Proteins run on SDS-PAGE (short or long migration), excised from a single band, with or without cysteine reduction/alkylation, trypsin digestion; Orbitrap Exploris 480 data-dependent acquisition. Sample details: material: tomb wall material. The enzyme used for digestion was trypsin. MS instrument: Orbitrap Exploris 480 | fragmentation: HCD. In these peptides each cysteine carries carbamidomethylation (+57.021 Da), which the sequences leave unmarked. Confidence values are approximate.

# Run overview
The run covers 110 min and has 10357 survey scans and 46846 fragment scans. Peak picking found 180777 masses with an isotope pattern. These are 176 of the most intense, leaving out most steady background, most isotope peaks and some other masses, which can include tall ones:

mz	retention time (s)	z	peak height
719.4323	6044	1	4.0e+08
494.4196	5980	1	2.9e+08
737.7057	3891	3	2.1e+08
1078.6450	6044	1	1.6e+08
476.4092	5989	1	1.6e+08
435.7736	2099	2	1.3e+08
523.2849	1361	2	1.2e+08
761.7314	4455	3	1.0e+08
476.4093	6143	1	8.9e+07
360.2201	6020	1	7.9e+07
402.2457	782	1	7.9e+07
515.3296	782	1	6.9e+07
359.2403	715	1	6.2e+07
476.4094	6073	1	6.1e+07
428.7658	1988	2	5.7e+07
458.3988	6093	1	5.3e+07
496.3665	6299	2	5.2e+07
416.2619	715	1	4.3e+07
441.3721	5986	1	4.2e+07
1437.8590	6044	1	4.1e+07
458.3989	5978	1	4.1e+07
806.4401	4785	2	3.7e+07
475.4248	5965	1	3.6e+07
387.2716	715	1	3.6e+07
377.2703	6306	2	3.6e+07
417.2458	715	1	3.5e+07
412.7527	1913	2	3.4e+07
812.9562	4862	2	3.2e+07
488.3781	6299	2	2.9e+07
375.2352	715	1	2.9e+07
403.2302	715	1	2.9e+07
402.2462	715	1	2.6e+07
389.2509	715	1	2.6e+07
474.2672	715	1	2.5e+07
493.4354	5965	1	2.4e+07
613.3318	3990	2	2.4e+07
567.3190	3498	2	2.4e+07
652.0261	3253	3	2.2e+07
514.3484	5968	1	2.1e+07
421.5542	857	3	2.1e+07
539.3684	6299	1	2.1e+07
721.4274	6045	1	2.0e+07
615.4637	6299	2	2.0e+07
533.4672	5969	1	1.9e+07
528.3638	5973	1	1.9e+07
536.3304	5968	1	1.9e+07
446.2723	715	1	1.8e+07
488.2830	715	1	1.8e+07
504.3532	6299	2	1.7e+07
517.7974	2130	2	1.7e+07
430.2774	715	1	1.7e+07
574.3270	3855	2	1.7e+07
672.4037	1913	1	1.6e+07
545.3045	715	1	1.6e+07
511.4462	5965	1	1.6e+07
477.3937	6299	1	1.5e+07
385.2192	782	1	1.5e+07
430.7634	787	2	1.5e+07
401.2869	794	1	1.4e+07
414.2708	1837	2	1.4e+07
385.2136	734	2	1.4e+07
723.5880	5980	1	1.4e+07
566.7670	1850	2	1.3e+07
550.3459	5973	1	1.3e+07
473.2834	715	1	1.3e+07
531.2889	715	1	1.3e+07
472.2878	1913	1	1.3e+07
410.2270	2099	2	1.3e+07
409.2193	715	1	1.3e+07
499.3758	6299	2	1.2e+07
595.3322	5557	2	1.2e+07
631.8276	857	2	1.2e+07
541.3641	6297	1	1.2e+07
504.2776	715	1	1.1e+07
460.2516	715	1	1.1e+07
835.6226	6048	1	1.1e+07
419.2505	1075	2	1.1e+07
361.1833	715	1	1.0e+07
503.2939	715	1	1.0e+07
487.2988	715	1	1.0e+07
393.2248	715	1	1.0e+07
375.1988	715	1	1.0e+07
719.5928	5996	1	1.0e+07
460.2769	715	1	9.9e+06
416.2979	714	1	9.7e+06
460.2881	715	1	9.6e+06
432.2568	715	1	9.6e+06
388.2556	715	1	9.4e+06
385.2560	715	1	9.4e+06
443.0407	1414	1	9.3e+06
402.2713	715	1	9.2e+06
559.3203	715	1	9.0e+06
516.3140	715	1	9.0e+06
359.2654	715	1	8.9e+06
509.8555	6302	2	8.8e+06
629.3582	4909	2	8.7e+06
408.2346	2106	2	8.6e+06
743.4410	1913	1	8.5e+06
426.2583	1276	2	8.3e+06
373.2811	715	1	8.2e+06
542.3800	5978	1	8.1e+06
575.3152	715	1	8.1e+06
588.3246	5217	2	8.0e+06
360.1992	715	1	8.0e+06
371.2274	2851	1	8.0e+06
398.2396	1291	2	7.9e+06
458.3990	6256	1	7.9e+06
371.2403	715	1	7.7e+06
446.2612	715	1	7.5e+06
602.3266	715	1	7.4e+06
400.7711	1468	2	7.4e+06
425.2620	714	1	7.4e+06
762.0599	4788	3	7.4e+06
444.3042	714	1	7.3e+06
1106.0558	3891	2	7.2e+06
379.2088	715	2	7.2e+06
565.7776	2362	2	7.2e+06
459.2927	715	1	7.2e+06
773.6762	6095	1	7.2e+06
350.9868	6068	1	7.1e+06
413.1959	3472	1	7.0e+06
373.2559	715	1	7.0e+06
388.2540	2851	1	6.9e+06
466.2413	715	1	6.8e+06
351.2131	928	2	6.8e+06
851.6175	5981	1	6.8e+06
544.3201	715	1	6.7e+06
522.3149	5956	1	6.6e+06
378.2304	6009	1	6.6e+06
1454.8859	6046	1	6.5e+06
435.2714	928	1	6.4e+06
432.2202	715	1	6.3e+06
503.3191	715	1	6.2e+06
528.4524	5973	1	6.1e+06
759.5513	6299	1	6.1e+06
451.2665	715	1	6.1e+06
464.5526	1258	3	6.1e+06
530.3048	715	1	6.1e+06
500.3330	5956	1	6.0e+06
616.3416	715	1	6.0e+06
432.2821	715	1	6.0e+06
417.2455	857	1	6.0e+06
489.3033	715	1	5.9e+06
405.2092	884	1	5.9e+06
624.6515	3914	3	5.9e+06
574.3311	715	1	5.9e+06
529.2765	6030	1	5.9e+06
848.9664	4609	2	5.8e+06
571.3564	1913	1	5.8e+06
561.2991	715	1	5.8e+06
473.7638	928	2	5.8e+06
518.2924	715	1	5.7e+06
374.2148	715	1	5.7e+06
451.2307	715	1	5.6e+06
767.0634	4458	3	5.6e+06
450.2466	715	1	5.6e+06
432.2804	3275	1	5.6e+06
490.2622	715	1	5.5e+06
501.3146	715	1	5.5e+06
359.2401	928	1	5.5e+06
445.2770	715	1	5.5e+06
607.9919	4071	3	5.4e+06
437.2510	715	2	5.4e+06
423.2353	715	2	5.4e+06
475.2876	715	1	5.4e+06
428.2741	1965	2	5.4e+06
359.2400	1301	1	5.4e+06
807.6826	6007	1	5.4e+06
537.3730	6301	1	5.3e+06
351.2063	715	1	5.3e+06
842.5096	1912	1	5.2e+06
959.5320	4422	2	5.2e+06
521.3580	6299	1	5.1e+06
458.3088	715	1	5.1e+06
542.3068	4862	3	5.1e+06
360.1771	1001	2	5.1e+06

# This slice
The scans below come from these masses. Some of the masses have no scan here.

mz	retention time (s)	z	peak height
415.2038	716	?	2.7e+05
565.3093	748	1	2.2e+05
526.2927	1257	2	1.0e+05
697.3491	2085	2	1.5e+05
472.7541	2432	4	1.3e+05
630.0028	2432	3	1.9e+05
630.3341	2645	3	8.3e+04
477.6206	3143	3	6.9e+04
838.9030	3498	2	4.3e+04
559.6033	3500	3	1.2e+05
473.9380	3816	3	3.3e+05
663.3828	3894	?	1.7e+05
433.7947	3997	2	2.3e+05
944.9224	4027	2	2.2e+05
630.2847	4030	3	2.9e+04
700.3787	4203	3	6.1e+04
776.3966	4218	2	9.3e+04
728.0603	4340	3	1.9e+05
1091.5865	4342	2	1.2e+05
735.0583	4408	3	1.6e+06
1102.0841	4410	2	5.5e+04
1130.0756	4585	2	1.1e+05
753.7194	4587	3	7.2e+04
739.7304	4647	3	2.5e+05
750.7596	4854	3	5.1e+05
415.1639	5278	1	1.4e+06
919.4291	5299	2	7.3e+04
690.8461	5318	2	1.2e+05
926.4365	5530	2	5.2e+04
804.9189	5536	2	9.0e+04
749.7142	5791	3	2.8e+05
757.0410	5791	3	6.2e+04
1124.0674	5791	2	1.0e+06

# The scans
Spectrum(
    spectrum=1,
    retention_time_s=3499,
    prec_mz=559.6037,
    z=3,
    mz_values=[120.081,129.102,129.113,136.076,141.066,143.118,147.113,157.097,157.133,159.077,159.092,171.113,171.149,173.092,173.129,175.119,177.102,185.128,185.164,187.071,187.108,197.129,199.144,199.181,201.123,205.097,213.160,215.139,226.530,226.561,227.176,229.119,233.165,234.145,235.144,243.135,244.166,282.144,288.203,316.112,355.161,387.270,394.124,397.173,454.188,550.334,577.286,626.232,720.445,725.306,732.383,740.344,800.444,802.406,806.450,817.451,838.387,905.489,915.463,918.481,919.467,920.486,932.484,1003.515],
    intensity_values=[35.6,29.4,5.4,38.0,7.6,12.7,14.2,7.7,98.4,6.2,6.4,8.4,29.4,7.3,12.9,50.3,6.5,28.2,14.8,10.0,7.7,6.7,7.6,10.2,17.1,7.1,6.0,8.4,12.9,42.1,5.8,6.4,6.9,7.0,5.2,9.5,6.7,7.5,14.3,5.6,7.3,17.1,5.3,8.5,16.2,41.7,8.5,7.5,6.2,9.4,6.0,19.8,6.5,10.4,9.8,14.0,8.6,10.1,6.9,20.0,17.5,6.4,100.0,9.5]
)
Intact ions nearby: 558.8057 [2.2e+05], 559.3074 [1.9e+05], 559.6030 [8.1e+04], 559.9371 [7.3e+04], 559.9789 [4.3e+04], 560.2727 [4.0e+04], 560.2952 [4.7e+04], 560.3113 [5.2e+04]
Call: DNGMHAVIVYDDLSK
Confidence: probable, 90%
Competing matches: none
Marked peaks: y1-H2O (129.102), immonium Y (136.076), y1 (147.113), y2 (234.145), y5 (577.286), b6 (626.232), b7 (725.306), y6 (740.344), b8 (838.387)

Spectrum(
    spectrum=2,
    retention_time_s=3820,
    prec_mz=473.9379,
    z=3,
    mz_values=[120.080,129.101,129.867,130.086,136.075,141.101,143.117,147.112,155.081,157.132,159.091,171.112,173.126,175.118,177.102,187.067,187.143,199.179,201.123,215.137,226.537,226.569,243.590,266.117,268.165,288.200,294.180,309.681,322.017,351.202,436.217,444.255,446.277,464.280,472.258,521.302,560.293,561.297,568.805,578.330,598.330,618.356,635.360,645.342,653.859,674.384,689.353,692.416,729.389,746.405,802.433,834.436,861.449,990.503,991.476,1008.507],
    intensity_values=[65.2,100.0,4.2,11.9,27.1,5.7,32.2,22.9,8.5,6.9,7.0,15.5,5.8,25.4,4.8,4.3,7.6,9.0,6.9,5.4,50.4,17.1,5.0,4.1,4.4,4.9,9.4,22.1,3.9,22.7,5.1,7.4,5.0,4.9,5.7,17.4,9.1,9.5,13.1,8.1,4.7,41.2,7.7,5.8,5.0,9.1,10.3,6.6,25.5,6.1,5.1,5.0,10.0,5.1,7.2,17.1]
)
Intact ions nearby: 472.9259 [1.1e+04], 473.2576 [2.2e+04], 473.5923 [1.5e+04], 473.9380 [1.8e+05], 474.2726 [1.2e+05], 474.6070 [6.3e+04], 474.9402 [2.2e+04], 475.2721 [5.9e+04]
Call: IGIKFDQPGLGFK
Confidence: confident, 99%
Competing matches: none
Marked peaks: immonium F (120.080), y1-H2O (129.101), y1-NH3 (130.086), a2 (143.117), y1 (147.112), int PG (155.081), b2 (171.112), int PGL (268.165), y2 (294.180), y6²⁺ (309.681), y3 (351.202), y4 (464.280), y5 (521.302), y10-NH3²⁺ (560.293), y10²⁺ (568.805), y6 (618.356), y12-NH3²⁺ (645.342), y12²⁺ (653.859), b6 (674.384), y7-NH3 (729.389), y7 (746.405), b7 (802.433), y8 (861.449), y9-H2O (990.503), y9-NH3 (991.476), y9 (1008.507)

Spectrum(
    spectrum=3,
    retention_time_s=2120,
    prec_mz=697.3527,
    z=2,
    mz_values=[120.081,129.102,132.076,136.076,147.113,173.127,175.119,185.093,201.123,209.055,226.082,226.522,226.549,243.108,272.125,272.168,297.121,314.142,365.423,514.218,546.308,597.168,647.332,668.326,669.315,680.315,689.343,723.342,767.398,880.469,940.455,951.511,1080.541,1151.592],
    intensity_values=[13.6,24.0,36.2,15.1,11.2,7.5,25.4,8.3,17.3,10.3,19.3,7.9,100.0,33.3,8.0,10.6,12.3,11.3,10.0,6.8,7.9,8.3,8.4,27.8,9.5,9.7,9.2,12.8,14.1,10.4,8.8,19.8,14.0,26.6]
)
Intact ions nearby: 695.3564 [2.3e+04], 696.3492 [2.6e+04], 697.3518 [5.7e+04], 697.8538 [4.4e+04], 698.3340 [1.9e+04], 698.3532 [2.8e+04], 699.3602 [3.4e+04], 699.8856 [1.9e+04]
Call: NQAEALVYQTEK
Confidence: confident, 99%
Competing matches: none
Marked peaks: y1-H2O (129.102), immonium Y (136.076), y1 (147.113), b2-NH3 (226.082), b2 (243.108), int AEA (272.125), b3-NH3 (297.121), b3 (314.142), b5 (514.218), y5 (668.326), y6 (767.398), y7 (880.469), y8 (951.511), y9 (1080.541), y10 (1151.592)

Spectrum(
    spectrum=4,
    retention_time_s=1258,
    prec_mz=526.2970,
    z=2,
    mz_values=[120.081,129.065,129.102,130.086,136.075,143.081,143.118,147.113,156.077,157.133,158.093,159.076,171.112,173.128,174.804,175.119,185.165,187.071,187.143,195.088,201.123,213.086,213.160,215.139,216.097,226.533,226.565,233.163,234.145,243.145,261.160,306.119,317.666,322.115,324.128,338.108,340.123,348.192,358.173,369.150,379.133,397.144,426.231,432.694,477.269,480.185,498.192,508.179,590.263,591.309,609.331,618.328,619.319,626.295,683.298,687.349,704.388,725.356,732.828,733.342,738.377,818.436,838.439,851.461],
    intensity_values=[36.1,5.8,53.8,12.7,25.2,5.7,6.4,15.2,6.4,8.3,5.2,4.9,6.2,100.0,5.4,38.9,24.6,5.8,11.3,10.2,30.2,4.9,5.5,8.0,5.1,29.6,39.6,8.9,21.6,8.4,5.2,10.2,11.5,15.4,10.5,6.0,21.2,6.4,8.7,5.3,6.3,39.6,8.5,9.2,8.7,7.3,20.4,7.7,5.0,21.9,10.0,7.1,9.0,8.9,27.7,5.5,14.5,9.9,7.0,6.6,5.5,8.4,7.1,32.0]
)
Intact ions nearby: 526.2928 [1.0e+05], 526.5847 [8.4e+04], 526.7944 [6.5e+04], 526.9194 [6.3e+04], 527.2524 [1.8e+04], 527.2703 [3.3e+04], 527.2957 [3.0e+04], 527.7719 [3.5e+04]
Call: SIFLNKDSK
Confidence: probable, 90%
Competing matches: none
Marked peaks: immonium F (120.081), y1-H2O (129.102), y1-NH3 (130.086), y1 (147.113), a2 (173.128), b2 (201.123), y2 (234.145), b3 (348.192), int NKD (358.173), y7²⁺ (426.231), y4 (477.269), y5 (591.309), y6 (704.388), b7 (818.436), y7 (851.461)

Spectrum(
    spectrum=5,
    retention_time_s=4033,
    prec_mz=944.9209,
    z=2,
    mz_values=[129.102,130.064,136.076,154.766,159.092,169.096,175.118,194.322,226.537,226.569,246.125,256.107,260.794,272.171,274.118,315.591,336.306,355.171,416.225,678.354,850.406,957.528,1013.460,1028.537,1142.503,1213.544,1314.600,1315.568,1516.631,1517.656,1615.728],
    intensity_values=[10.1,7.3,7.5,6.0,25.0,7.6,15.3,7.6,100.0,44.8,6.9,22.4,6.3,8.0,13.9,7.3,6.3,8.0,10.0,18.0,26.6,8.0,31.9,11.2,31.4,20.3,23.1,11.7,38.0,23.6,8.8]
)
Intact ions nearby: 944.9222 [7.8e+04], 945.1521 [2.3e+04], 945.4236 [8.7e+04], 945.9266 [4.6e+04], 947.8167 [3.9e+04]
Call: WSVSDTAEYGDYVSGPR
Confidence: confident, 99%
Competing matches: none
Marked peaks: immonium Y (136.076), immonium W (159.092), y1 (175.118), a2 (246.125), b2-H2O (256.107), y2 (272.171), b2 (274.118), b3-H2O (355.171), y4 (416.225), y6 (678.354), y8 (850.406), y9 (1013.460), y10 (1142.503), y11 (1213.544), y12 (1314.600), y14 (1516.631), y15 (1615.728)

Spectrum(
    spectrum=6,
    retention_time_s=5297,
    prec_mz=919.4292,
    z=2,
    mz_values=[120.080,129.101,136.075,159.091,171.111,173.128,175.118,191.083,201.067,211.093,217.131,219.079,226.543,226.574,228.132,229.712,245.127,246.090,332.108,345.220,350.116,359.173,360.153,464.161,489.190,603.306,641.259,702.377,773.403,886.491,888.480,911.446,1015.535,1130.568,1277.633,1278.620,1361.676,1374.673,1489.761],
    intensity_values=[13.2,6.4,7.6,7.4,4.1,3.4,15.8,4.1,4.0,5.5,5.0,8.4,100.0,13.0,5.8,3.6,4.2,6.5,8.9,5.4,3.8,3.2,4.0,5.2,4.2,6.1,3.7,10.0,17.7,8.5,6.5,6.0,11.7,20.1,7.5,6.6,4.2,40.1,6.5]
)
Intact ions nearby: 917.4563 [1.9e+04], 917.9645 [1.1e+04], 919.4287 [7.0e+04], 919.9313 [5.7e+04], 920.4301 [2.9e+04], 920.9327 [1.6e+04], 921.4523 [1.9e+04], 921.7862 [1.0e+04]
Call: MSMNPFDEIAVEEAVR
Confidence: confident, 99%
Competing matches: none
Marked peaks: immonium F (120.080), int AV (171.111), y1 (175.118), a2 (191.083), b2-H2O (201.067), int PF-CO (217.131), b2 (219.079), int PF (245.127), int MN (246.090), b3-H2O (332.108), y3 (345.220), b3 (350.116), int PFD (360.153), b4 (464.161), y5 (603.306), y6 (702.377), y7 (773.403), y8 (886.491), y9 (1015.535), y10 (1130.568), y11 (1277.633), y12 (1374.673)

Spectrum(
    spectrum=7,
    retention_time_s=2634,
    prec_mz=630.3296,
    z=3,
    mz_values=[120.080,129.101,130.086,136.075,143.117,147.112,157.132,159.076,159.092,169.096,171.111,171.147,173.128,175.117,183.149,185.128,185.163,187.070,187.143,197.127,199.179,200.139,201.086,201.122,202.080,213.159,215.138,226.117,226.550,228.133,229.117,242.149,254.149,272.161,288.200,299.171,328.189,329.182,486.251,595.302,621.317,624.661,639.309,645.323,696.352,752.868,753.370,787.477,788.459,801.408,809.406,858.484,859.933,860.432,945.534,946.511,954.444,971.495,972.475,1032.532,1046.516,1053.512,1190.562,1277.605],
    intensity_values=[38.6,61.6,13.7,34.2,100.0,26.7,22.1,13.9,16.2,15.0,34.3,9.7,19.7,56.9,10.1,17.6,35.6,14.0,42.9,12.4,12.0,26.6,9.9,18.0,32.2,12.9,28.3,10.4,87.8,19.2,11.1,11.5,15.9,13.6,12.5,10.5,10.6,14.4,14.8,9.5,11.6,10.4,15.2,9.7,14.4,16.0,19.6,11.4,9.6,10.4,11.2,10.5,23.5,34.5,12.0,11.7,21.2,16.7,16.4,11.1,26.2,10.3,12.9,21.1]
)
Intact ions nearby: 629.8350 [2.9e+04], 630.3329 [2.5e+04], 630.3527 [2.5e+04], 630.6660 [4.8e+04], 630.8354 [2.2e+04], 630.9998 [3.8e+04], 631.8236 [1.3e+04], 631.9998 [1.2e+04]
Call: GITINISHVEYQ[Deamidated]TEKR
Confidence: probable, 85%
Competing matches: none
Marked peaks: immonium Y (136.075), a2 (143.117), b2 (171.111), y1 (175.117), b3-H2O (254.149), b3 (272.161), y10²⁺ (639.309), y5-NH3 (645.323), y12²⁺ (752.868), y12²⁺ 13C (753.370), y13²⁺ (809.406), y14²⁺ (859.933), y14²⁺ 13C (860.432), y7 (954.444), y8 (1053.512), y9 (1190.562), y10 (1277.605)

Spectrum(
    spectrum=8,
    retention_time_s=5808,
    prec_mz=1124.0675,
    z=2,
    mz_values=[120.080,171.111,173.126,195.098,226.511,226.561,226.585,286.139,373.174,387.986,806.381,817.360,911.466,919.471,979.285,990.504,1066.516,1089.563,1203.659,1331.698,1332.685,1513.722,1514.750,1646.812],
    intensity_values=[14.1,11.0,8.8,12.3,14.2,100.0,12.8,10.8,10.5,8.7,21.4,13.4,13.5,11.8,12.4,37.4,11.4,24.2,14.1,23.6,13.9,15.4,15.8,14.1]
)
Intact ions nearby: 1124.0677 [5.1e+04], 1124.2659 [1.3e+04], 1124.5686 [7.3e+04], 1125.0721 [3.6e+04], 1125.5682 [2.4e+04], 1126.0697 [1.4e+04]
Call: AVDSLDTDVEIVAINDLTDTK
Confidence: probable, 90%
Competing matches: none
Marked peaks: b2 (171.111), b3 (286.139), b4 (373.174), y7 (806.381), b8 (817.360), y8 (919.471), y9 (990.504), y10 (1089.563), y12 (1331.698), y15 (1646.812)

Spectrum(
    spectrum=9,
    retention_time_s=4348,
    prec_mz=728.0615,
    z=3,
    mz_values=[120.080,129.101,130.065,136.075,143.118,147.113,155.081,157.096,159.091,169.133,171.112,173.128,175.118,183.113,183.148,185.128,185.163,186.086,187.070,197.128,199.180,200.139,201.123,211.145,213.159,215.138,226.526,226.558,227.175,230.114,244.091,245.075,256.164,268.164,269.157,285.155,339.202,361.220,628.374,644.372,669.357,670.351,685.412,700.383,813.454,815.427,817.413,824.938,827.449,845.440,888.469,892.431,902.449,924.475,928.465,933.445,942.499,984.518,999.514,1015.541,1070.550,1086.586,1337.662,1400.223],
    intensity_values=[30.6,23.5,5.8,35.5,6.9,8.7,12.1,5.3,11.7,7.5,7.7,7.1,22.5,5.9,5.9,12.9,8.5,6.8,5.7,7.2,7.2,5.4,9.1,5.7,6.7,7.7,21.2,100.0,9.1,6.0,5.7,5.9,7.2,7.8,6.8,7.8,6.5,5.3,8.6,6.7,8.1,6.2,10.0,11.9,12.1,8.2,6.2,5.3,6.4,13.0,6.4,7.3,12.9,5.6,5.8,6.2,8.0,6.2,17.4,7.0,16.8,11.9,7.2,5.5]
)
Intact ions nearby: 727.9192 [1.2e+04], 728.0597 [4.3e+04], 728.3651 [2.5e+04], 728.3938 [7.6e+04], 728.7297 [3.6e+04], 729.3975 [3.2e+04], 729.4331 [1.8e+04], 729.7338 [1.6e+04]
Call: QGVVGLYQPGLAGEQGPGLSVR
Confidence: confident, 98%
Competing matches: none
Marked peaks: immonium Y (136.075), y1 (175.118), b2 (186.086), int GVV (256.164), int PGL (268.164), b3 (285.155), int PGLA (339.202), y3 (361.220), y6 (628.374), y14²⁺ (669.357), y8 (813.454), b8 (845.440), y9-H2O (924.475), b9 (942.499), b10 (999.514), y11 (1070.550)

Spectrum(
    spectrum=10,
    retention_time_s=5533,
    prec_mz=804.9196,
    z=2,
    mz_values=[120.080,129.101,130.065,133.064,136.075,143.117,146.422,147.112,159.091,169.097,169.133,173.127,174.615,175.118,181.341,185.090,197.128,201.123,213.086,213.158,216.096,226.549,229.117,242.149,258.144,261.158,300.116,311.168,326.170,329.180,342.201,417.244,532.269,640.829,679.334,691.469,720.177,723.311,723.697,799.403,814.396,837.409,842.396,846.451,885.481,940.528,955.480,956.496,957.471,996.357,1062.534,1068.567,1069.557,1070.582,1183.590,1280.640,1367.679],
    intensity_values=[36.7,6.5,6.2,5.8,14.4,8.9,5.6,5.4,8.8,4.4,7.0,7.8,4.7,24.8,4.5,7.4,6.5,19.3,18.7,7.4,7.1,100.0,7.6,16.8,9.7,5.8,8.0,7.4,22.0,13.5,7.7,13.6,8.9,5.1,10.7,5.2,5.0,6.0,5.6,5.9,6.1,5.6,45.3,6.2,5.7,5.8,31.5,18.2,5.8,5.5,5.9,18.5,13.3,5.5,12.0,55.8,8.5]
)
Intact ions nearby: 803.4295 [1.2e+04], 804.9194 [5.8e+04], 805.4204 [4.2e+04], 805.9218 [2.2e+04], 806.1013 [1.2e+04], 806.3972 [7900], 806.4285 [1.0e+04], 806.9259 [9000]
Call: AGLSPDLIYFDIER
Confidence: confident, 99%
Competing matches: none
Marked peaks: immonium F (120.080), immonium Y (136.075), int LS-CO (173.127), y1 (175.118), int SP (185.090), int LS (201.123), int PD (213.086), int DL (229.117), b3 (242.149), int GLS (258.144), int SPD (300.116), b4-H2O (311.168), int PDL (326.170), b4 (329.180), int DLI (342.201), y3 (417.244), y4 (532.269), y10²⁺ (640.829), y5 (679.334), y6 (842.396), y7 (955.480), y8 (1068.567), y9 (1183.590), y10 (1280.640), y11 (1367.679)

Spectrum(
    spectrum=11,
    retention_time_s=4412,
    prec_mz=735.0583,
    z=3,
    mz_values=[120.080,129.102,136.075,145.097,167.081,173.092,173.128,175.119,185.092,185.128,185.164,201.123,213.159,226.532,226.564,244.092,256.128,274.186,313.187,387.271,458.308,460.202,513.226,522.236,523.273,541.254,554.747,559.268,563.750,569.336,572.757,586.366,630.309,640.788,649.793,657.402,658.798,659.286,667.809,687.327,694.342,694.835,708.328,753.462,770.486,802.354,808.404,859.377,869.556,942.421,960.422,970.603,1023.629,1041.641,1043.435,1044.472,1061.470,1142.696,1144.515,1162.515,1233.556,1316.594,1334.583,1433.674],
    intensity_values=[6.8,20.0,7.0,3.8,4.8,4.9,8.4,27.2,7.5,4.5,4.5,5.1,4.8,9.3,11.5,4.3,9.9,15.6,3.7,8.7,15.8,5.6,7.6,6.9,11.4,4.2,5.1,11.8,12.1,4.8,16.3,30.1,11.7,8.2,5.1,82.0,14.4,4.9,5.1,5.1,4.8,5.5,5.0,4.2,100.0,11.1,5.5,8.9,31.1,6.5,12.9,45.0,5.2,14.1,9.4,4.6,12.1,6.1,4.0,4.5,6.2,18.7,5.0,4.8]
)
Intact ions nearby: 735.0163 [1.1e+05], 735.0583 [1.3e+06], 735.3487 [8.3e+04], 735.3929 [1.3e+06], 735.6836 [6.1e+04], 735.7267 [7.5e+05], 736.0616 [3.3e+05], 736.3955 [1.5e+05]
Call: KTDDVAGDGTTTATVLAQALVR
Confidence: confident, 99%
Competing matches: none
Marked peaks: b3²⁺ (173.092), int TV-CO (173.128), y1 (175.119), int LA (185.128), int VL-CO (185.164), int TV (201.123), int VL (213.159), int AGD (244.092), y2 (274.186), int LAQ (313.187), y3 (387.271), y4 (458.308), b4 (460.202), b11-H2O²⁺ (522.236), b5 (559.268), y5-NH3 (569.336), b12-H2O²⁺ (572.757), y5 (586.366), b6 (630.309), y6 (657.402), b14-H2O²⁺ (658.798), b14-NH3²⁺ (659.286), b14²⁺ (667.809), b7 (687.327), b15-H2O²⁺ (708.328), y7-NH3 (753.462), y7 (770.486), b8 (802.354), b9 (859.377), y8 (869.556), b10-H2O (942.421), b10 (960.422), y9 (970.603), y10-H2O (1023.629), y10 (1041.641), b11 (1061.470), y11 (1142.696), b12-H2O (1144.515), b12 (1162.515), b13 (1233.556), b14-H2O (1316.594), b15 (1433.674)

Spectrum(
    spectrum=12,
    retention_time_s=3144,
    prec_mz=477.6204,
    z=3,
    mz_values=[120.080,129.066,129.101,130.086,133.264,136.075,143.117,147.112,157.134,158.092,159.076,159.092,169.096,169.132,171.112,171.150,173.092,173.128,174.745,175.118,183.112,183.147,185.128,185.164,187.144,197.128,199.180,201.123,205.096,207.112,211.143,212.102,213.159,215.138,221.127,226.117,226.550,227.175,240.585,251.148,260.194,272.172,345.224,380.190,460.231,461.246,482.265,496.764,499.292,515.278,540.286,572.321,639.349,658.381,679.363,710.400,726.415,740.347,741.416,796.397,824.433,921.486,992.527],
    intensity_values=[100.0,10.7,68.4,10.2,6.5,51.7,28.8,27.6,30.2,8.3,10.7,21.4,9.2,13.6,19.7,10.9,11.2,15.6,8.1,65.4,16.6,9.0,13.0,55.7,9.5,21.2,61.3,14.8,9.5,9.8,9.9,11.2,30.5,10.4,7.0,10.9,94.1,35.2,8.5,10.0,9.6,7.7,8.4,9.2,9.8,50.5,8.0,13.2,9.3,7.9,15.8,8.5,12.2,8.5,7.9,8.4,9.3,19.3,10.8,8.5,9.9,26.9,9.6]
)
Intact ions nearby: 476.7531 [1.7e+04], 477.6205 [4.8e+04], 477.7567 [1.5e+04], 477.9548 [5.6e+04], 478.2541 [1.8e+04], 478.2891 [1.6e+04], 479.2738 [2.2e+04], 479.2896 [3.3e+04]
Call: LLLVAPNAVHVER
Confidence: confident, 99%
Competing matches: none
Marked peaks: y1-NH3 (158.092), y1 (175.118), a2 (199.180), b2 (227.175), y8²⁺ (461.246), y9²⁺ (496.764), y4 (540.286), y5 (639.349), y7 (824.433), y8 (921.486), y9 (992.527)

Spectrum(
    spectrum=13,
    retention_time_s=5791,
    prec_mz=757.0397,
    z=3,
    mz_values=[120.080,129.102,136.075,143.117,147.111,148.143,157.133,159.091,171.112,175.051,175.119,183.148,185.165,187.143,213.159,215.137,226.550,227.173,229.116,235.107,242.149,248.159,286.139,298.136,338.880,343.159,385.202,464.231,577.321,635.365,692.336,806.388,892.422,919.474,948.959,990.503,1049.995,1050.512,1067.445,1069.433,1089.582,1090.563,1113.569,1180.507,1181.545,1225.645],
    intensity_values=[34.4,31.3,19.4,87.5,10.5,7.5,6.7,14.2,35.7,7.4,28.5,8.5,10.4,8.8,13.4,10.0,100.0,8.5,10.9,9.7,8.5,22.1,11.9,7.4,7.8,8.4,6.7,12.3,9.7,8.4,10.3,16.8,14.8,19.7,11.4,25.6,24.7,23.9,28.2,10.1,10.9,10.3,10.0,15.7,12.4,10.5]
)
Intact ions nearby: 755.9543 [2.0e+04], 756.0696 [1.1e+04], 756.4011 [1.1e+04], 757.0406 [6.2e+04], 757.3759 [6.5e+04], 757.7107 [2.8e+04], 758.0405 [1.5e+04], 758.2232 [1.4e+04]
Compared with scan 8, this peptide measures about 21.98 Da heavier. Shared peaks include scan 8's b2, b3, y7, y8, y9 and y10.
Call: AVDSLDTDVEIVAINDLTDTK with a sodium ion in place of a proton (+21.982 Da) (unlocalised)
Confidence: probable, 90%
Competing matches: none
Marked peaks: y1-H2O (129.102), a2 (143.117), y1 (147.111), b2 (171.112), int IV-CO (185.165), int LT-CO (187.143), int IV (213.159), int LT (215.137), int VE (229.116), y2 (248.159), b3 (286.139), int IND (343.159), y4 (464.231), y5 (577.321), y6 (692.336), y7 (806.388), y16²⁺ (892.422), y8 (919.474), y17²⁺ (948.959), y9 (990.503), y19²⁺ (1049.995), b10 (1067.445), y10 (1089.582), b11 (1180.507)

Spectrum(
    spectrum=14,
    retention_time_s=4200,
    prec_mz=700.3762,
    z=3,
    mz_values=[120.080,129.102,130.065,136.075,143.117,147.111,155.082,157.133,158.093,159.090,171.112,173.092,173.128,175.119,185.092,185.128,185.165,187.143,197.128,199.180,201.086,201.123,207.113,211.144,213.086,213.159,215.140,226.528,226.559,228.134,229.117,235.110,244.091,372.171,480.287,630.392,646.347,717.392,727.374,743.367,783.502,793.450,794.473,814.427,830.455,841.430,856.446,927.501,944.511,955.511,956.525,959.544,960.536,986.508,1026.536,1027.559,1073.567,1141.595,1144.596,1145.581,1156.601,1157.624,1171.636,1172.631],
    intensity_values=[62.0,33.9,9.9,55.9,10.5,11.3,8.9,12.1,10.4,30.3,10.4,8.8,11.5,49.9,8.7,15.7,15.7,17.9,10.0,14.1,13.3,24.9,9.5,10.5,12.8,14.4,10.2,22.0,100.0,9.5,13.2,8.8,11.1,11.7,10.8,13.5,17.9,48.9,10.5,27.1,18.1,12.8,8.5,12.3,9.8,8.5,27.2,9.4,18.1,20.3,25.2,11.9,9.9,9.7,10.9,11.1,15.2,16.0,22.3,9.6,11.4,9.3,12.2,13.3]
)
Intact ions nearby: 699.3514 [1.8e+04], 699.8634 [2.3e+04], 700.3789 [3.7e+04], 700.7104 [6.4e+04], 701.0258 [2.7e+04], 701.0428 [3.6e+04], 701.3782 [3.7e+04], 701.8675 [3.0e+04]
Call: KAETNAQLVAENIATQLER
Confidence: probable, 90%
Competing matches: none
Marked peaks: y1-NH3 (158.093), y1 (175.119), y5 (646.347), y6 (717.392), b14²⁺ (727.374), b7 (743.367), b8 (856.446), y8-NH3 (927.501), y8 (944.511), b9 (955.511), y9 (1073.567), y10 (1144.596)

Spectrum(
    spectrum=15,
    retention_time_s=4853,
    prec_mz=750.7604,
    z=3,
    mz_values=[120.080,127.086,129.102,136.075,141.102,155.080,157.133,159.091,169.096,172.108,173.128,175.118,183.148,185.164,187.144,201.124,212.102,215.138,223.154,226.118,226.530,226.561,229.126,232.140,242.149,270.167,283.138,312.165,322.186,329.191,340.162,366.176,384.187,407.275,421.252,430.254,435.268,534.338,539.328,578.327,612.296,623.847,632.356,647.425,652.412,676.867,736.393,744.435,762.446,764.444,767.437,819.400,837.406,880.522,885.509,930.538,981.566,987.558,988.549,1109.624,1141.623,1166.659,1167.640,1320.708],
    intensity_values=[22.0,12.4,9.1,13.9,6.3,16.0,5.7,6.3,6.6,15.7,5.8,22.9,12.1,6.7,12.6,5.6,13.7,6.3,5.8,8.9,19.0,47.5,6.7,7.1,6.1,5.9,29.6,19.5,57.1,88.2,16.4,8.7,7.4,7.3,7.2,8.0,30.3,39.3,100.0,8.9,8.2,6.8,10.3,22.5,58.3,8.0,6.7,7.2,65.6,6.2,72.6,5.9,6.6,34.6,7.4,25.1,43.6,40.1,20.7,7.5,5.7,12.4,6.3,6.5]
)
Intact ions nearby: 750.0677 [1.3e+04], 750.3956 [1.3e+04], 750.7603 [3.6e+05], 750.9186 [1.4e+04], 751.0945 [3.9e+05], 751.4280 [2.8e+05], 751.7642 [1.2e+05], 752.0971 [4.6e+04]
Call: no peptide assigned

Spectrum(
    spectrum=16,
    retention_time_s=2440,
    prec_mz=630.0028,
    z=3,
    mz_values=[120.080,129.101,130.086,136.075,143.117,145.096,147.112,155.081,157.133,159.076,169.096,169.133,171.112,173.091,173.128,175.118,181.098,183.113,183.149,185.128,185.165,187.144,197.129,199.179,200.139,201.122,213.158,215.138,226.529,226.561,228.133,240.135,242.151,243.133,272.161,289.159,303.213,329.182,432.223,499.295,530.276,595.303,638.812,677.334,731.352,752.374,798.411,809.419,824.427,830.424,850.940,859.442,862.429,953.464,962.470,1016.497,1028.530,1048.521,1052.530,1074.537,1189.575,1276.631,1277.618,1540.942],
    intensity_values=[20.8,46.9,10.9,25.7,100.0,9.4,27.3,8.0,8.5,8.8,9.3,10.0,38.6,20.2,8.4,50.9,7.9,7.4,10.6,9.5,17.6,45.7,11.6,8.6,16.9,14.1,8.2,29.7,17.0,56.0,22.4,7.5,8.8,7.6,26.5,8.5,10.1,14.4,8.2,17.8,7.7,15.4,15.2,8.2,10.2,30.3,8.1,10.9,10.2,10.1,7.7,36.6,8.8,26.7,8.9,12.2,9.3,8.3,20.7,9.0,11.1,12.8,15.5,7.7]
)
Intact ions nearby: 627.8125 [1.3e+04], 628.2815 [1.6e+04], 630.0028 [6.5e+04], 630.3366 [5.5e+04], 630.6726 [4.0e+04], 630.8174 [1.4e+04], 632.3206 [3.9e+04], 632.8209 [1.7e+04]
Against scan 7, this peptide measures about 0.98 Da lighter. Recurring here: scan 7's b2, b3 and y1. Shifted by that mass, divided by the ion's charge: that scan's y7 to 953.464, y8 to 1052.530, y9 to 1189.575, y10 to 1276.631, y10²⁺ to 638.812.
Call: GITINISHVEYQTEKR
Confidence: confident, 99%
Competing matches: none
Marked peaks: immonium Y (136.075), a2 (143.117), b2 (171.112), int IS-CO (173.128), y1 (175.118), int IS-H2O (183.113), int IT-CO (187.144), int IT-H2O (197.129), int IN-CO (200.139), int IS (201.122), int IT (215.138), int IN (228.133), b3 (272.161), y2 (303.213), int TIN (329.182), b5 (499.295), y9²⁺ (595.303), y10²⁺ (638.812), y12²⁺ (752.374), y6 (824.427), y14-NH3²⁺ (850.940), y14²⁺ (859.442), y7 (953.464), y8 (1052.530), y9 (1189.575), y10 (1276.631)

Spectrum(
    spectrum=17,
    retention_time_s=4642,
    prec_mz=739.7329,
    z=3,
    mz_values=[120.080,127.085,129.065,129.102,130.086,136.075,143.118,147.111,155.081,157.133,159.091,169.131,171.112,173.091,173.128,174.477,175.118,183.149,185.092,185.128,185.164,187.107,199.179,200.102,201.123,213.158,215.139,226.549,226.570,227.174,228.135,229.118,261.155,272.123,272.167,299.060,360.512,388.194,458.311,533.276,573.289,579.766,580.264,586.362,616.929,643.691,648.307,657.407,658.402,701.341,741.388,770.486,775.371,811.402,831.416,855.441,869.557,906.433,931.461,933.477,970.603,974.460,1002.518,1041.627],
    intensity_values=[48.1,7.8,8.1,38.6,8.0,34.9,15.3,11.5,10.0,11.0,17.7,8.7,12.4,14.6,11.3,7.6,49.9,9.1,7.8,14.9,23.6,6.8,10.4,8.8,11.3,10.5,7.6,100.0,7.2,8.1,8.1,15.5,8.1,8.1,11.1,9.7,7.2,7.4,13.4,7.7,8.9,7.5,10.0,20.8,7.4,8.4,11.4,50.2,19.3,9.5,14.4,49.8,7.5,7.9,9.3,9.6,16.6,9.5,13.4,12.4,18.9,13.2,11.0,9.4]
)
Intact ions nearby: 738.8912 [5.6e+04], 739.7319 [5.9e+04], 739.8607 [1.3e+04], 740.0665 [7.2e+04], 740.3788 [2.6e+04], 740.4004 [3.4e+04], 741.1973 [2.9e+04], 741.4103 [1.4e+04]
Call: no peptide assigned

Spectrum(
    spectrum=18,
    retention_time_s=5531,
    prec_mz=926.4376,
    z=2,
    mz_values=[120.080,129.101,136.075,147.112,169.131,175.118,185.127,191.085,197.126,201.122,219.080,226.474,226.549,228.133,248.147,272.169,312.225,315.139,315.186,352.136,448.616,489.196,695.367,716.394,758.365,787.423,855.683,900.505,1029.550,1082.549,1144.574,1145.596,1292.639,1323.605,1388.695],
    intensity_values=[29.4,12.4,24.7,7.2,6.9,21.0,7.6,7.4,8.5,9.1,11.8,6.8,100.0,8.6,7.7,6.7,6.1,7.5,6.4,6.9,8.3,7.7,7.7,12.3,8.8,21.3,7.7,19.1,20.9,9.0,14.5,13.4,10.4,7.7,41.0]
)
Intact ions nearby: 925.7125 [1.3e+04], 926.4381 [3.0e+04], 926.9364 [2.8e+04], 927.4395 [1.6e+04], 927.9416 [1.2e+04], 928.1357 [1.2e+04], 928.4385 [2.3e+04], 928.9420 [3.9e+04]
Call: MSMNPFDEIAVE[Methyl]EAVR
Confidence: possible, 45%
Competing matches: MSMNPFDEIAVEE[Methyl]AVR (possible, 45%)
The peaks do not settle the modification site.
Marked peaks for the first candidate: immonium F (120.080), y1 (175.118), a2 (191.085), b2 (219.080), int PFDE (489.196), y6 (716.394), y7 (787.423), y8 (900.505), y9 (1029.550), y10 (1144.574), y12 (1388.695)

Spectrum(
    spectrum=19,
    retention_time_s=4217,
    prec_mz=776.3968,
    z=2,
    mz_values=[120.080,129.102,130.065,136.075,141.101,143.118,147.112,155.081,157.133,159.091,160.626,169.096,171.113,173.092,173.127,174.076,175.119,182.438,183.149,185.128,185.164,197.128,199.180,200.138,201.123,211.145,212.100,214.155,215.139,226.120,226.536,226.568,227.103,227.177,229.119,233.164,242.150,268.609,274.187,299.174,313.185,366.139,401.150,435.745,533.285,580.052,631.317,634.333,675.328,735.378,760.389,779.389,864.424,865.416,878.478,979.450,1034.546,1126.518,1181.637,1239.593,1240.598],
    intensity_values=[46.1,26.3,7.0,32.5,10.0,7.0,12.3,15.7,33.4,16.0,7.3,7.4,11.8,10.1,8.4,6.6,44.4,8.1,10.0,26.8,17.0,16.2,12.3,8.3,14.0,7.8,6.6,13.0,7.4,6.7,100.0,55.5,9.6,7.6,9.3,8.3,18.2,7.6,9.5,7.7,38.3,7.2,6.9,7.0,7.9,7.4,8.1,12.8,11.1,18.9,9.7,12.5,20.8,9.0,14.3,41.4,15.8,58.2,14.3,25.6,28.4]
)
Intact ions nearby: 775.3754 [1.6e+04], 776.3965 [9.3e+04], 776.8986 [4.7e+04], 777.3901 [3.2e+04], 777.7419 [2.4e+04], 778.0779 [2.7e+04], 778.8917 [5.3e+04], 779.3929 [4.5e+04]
Call: ALQIFDETTCVVR
Confidence: confident, 99%
Competing matches: none
Marked peaks: immonium F (120.080), a2 (157.133), y1 (175.119), b2 (185.128), y2 (274.187), b3 (313.185), y4 (533.285), y5 (634.333), y11-H2O²⁺ (675.328), y6 (735.378), y7 (864.424), y8 (979.450), y9 (1126.518), y10 (1239.593), y10 13C (1240.598)

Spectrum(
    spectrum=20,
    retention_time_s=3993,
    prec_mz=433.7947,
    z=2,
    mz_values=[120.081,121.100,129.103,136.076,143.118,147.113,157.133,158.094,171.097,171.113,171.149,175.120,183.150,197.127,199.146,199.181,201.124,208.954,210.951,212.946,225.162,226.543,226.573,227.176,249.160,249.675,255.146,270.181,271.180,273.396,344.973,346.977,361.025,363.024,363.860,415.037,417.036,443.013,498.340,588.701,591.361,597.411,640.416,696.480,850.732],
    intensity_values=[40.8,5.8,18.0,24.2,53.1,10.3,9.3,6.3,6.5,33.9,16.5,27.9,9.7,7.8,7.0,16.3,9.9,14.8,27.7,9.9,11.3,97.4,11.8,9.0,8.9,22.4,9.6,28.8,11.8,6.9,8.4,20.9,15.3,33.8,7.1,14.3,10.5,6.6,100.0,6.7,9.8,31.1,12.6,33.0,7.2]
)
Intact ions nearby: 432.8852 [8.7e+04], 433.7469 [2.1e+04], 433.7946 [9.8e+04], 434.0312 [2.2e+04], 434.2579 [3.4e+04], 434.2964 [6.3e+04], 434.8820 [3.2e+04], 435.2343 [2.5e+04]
Call: GLVVPIIR
Confidence: possible, 60%
Competing matches: none
Marked peaks: a2 (143.118), y1-NH3 (158.094), b2 (171.113), y1 (175.120), y4²⁺ (249.675), b3 (270.181), y2-NH3 (271.180), y4 (498.340), y5 (597.411), y6 (696.480)

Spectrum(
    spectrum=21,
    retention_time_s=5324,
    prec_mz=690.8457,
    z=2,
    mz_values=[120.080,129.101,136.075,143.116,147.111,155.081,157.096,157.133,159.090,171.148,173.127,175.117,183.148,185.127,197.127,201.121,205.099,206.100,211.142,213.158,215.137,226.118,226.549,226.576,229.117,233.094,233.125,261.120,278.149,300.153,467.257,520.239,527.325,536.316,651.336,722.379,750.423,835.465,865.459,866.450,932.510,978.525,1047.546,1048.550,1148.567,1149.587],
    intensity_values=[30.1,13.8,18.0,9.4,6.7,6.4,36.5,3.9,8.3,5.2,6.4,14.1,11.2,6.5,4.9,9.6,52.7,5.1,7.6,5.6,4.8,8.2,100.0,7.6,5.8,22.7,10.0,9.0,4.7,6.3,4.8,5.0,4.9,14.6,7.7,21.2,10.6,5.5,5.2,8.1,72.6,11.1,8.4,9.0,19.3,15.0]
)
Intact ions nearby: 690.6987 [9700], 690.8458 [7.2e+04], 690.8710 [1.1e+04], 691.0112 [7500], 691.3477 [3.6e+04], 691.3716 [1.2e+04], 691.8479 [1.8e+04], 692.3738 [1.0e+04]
Call: TMTDPIADFLTR
Confidence: confident, 99%
Competing matches: none
Marked peaks: immonium F (120.080), y1 (175.117), a2 (205.099), b2 (233.094), int IAD (300.153), y4 (536.316), y5 (651.336), y6 (722.379), y7 (835.465), y8 (932.510), y9 (1047.546), y9 13C (1048.550)

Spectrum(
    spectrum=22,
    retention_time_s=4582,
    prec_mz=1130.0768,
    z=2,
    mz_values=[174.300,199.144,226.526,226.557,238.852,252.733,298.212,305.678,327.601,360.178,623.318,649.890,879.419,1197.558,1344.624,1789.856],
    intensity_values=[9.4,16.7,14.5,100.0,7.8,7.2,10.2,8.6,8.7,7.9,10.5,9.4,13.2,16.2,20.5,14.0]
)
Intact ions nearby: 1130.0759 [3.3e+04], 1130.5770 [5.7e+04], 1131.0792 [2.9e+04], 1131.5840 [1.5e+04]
Call: VVVATSTSGLFGNFGQANYGAAK
Confidence: probable, 90%
Competing matches: none
Marked peaks: b2 (199.144), b3 (298.212), y6 (623.318), y9 (879.419), y12 (1197.558), y13 (1344.624), y18 (1789.856)

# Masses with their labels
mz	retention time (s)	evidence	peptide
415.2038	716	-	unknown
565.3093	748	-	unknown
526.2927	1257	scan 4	SIFLNKDSK
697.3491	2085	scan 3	NQAEALVYQTEK
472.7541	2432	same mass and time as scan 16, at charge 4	GITINISHVEYQTEKR
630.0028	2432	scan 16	GITINISHVEYQTEKR
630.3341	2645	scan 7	GITINISHVEYQ[Deamidated]TEKR
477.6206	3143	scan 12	LLLVAPNAVHVER
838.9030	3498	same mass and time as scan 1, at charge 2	DNGMHAVIVYDDLSK
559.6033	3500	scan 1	DNGMHAVIVYDDLSK
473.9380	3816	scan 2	IGIKFDQPGLGFK
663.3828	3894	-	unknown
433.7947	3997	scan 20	GLVVPIIR (uncertain)
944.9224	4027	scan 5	WSVSDTAEYGDYVSGPR
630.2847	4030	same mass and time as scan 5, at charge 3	WSVSDTAEYGDYVSGPR
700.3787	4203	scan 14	KAETNAQLVAENIATQLER
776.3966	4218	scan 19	ALQIFDETTCVVR
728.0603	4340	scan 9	QGVVGLYQPGLAGEQGPGLSVR
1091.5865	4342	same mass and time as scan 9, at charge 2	QGVVGLYQPGLAGEQGPGLSVR
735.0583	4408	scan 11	KTDDVAGDGTTTATVLAQALVR
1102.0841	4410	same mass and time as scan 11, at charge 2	KTDDVAGDGTTTATVLAQALVR
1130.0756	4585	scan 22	VVVATSTSGLFGNFGQANYGAAK
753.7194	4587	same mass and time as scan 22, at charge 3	VVVATSTSGLFGNFGQANYGAAK
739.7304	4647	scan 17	unknown
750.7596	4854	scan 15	unknown
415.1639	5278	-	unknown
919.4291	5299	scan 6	MSMNPFDEIAVEEAVR
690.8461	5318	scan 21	TMTDPIADFLTR
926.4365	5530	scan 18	MSMNPFDEIAVE[Methyl]EAVR (site uncertain)
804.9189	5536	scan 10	AGLSPDLIYFDIER
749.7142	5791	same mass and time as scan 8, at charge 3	AVDSLDTDVEIVAINDLTDTK
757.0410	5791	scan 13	AVDSLDTDVEIVAINDLTDTK with a sodium ion in place of a proton (+21.982 Da) (unlocalised)
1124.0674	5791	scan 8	AVDSLDTDVEIVAINDLTDTK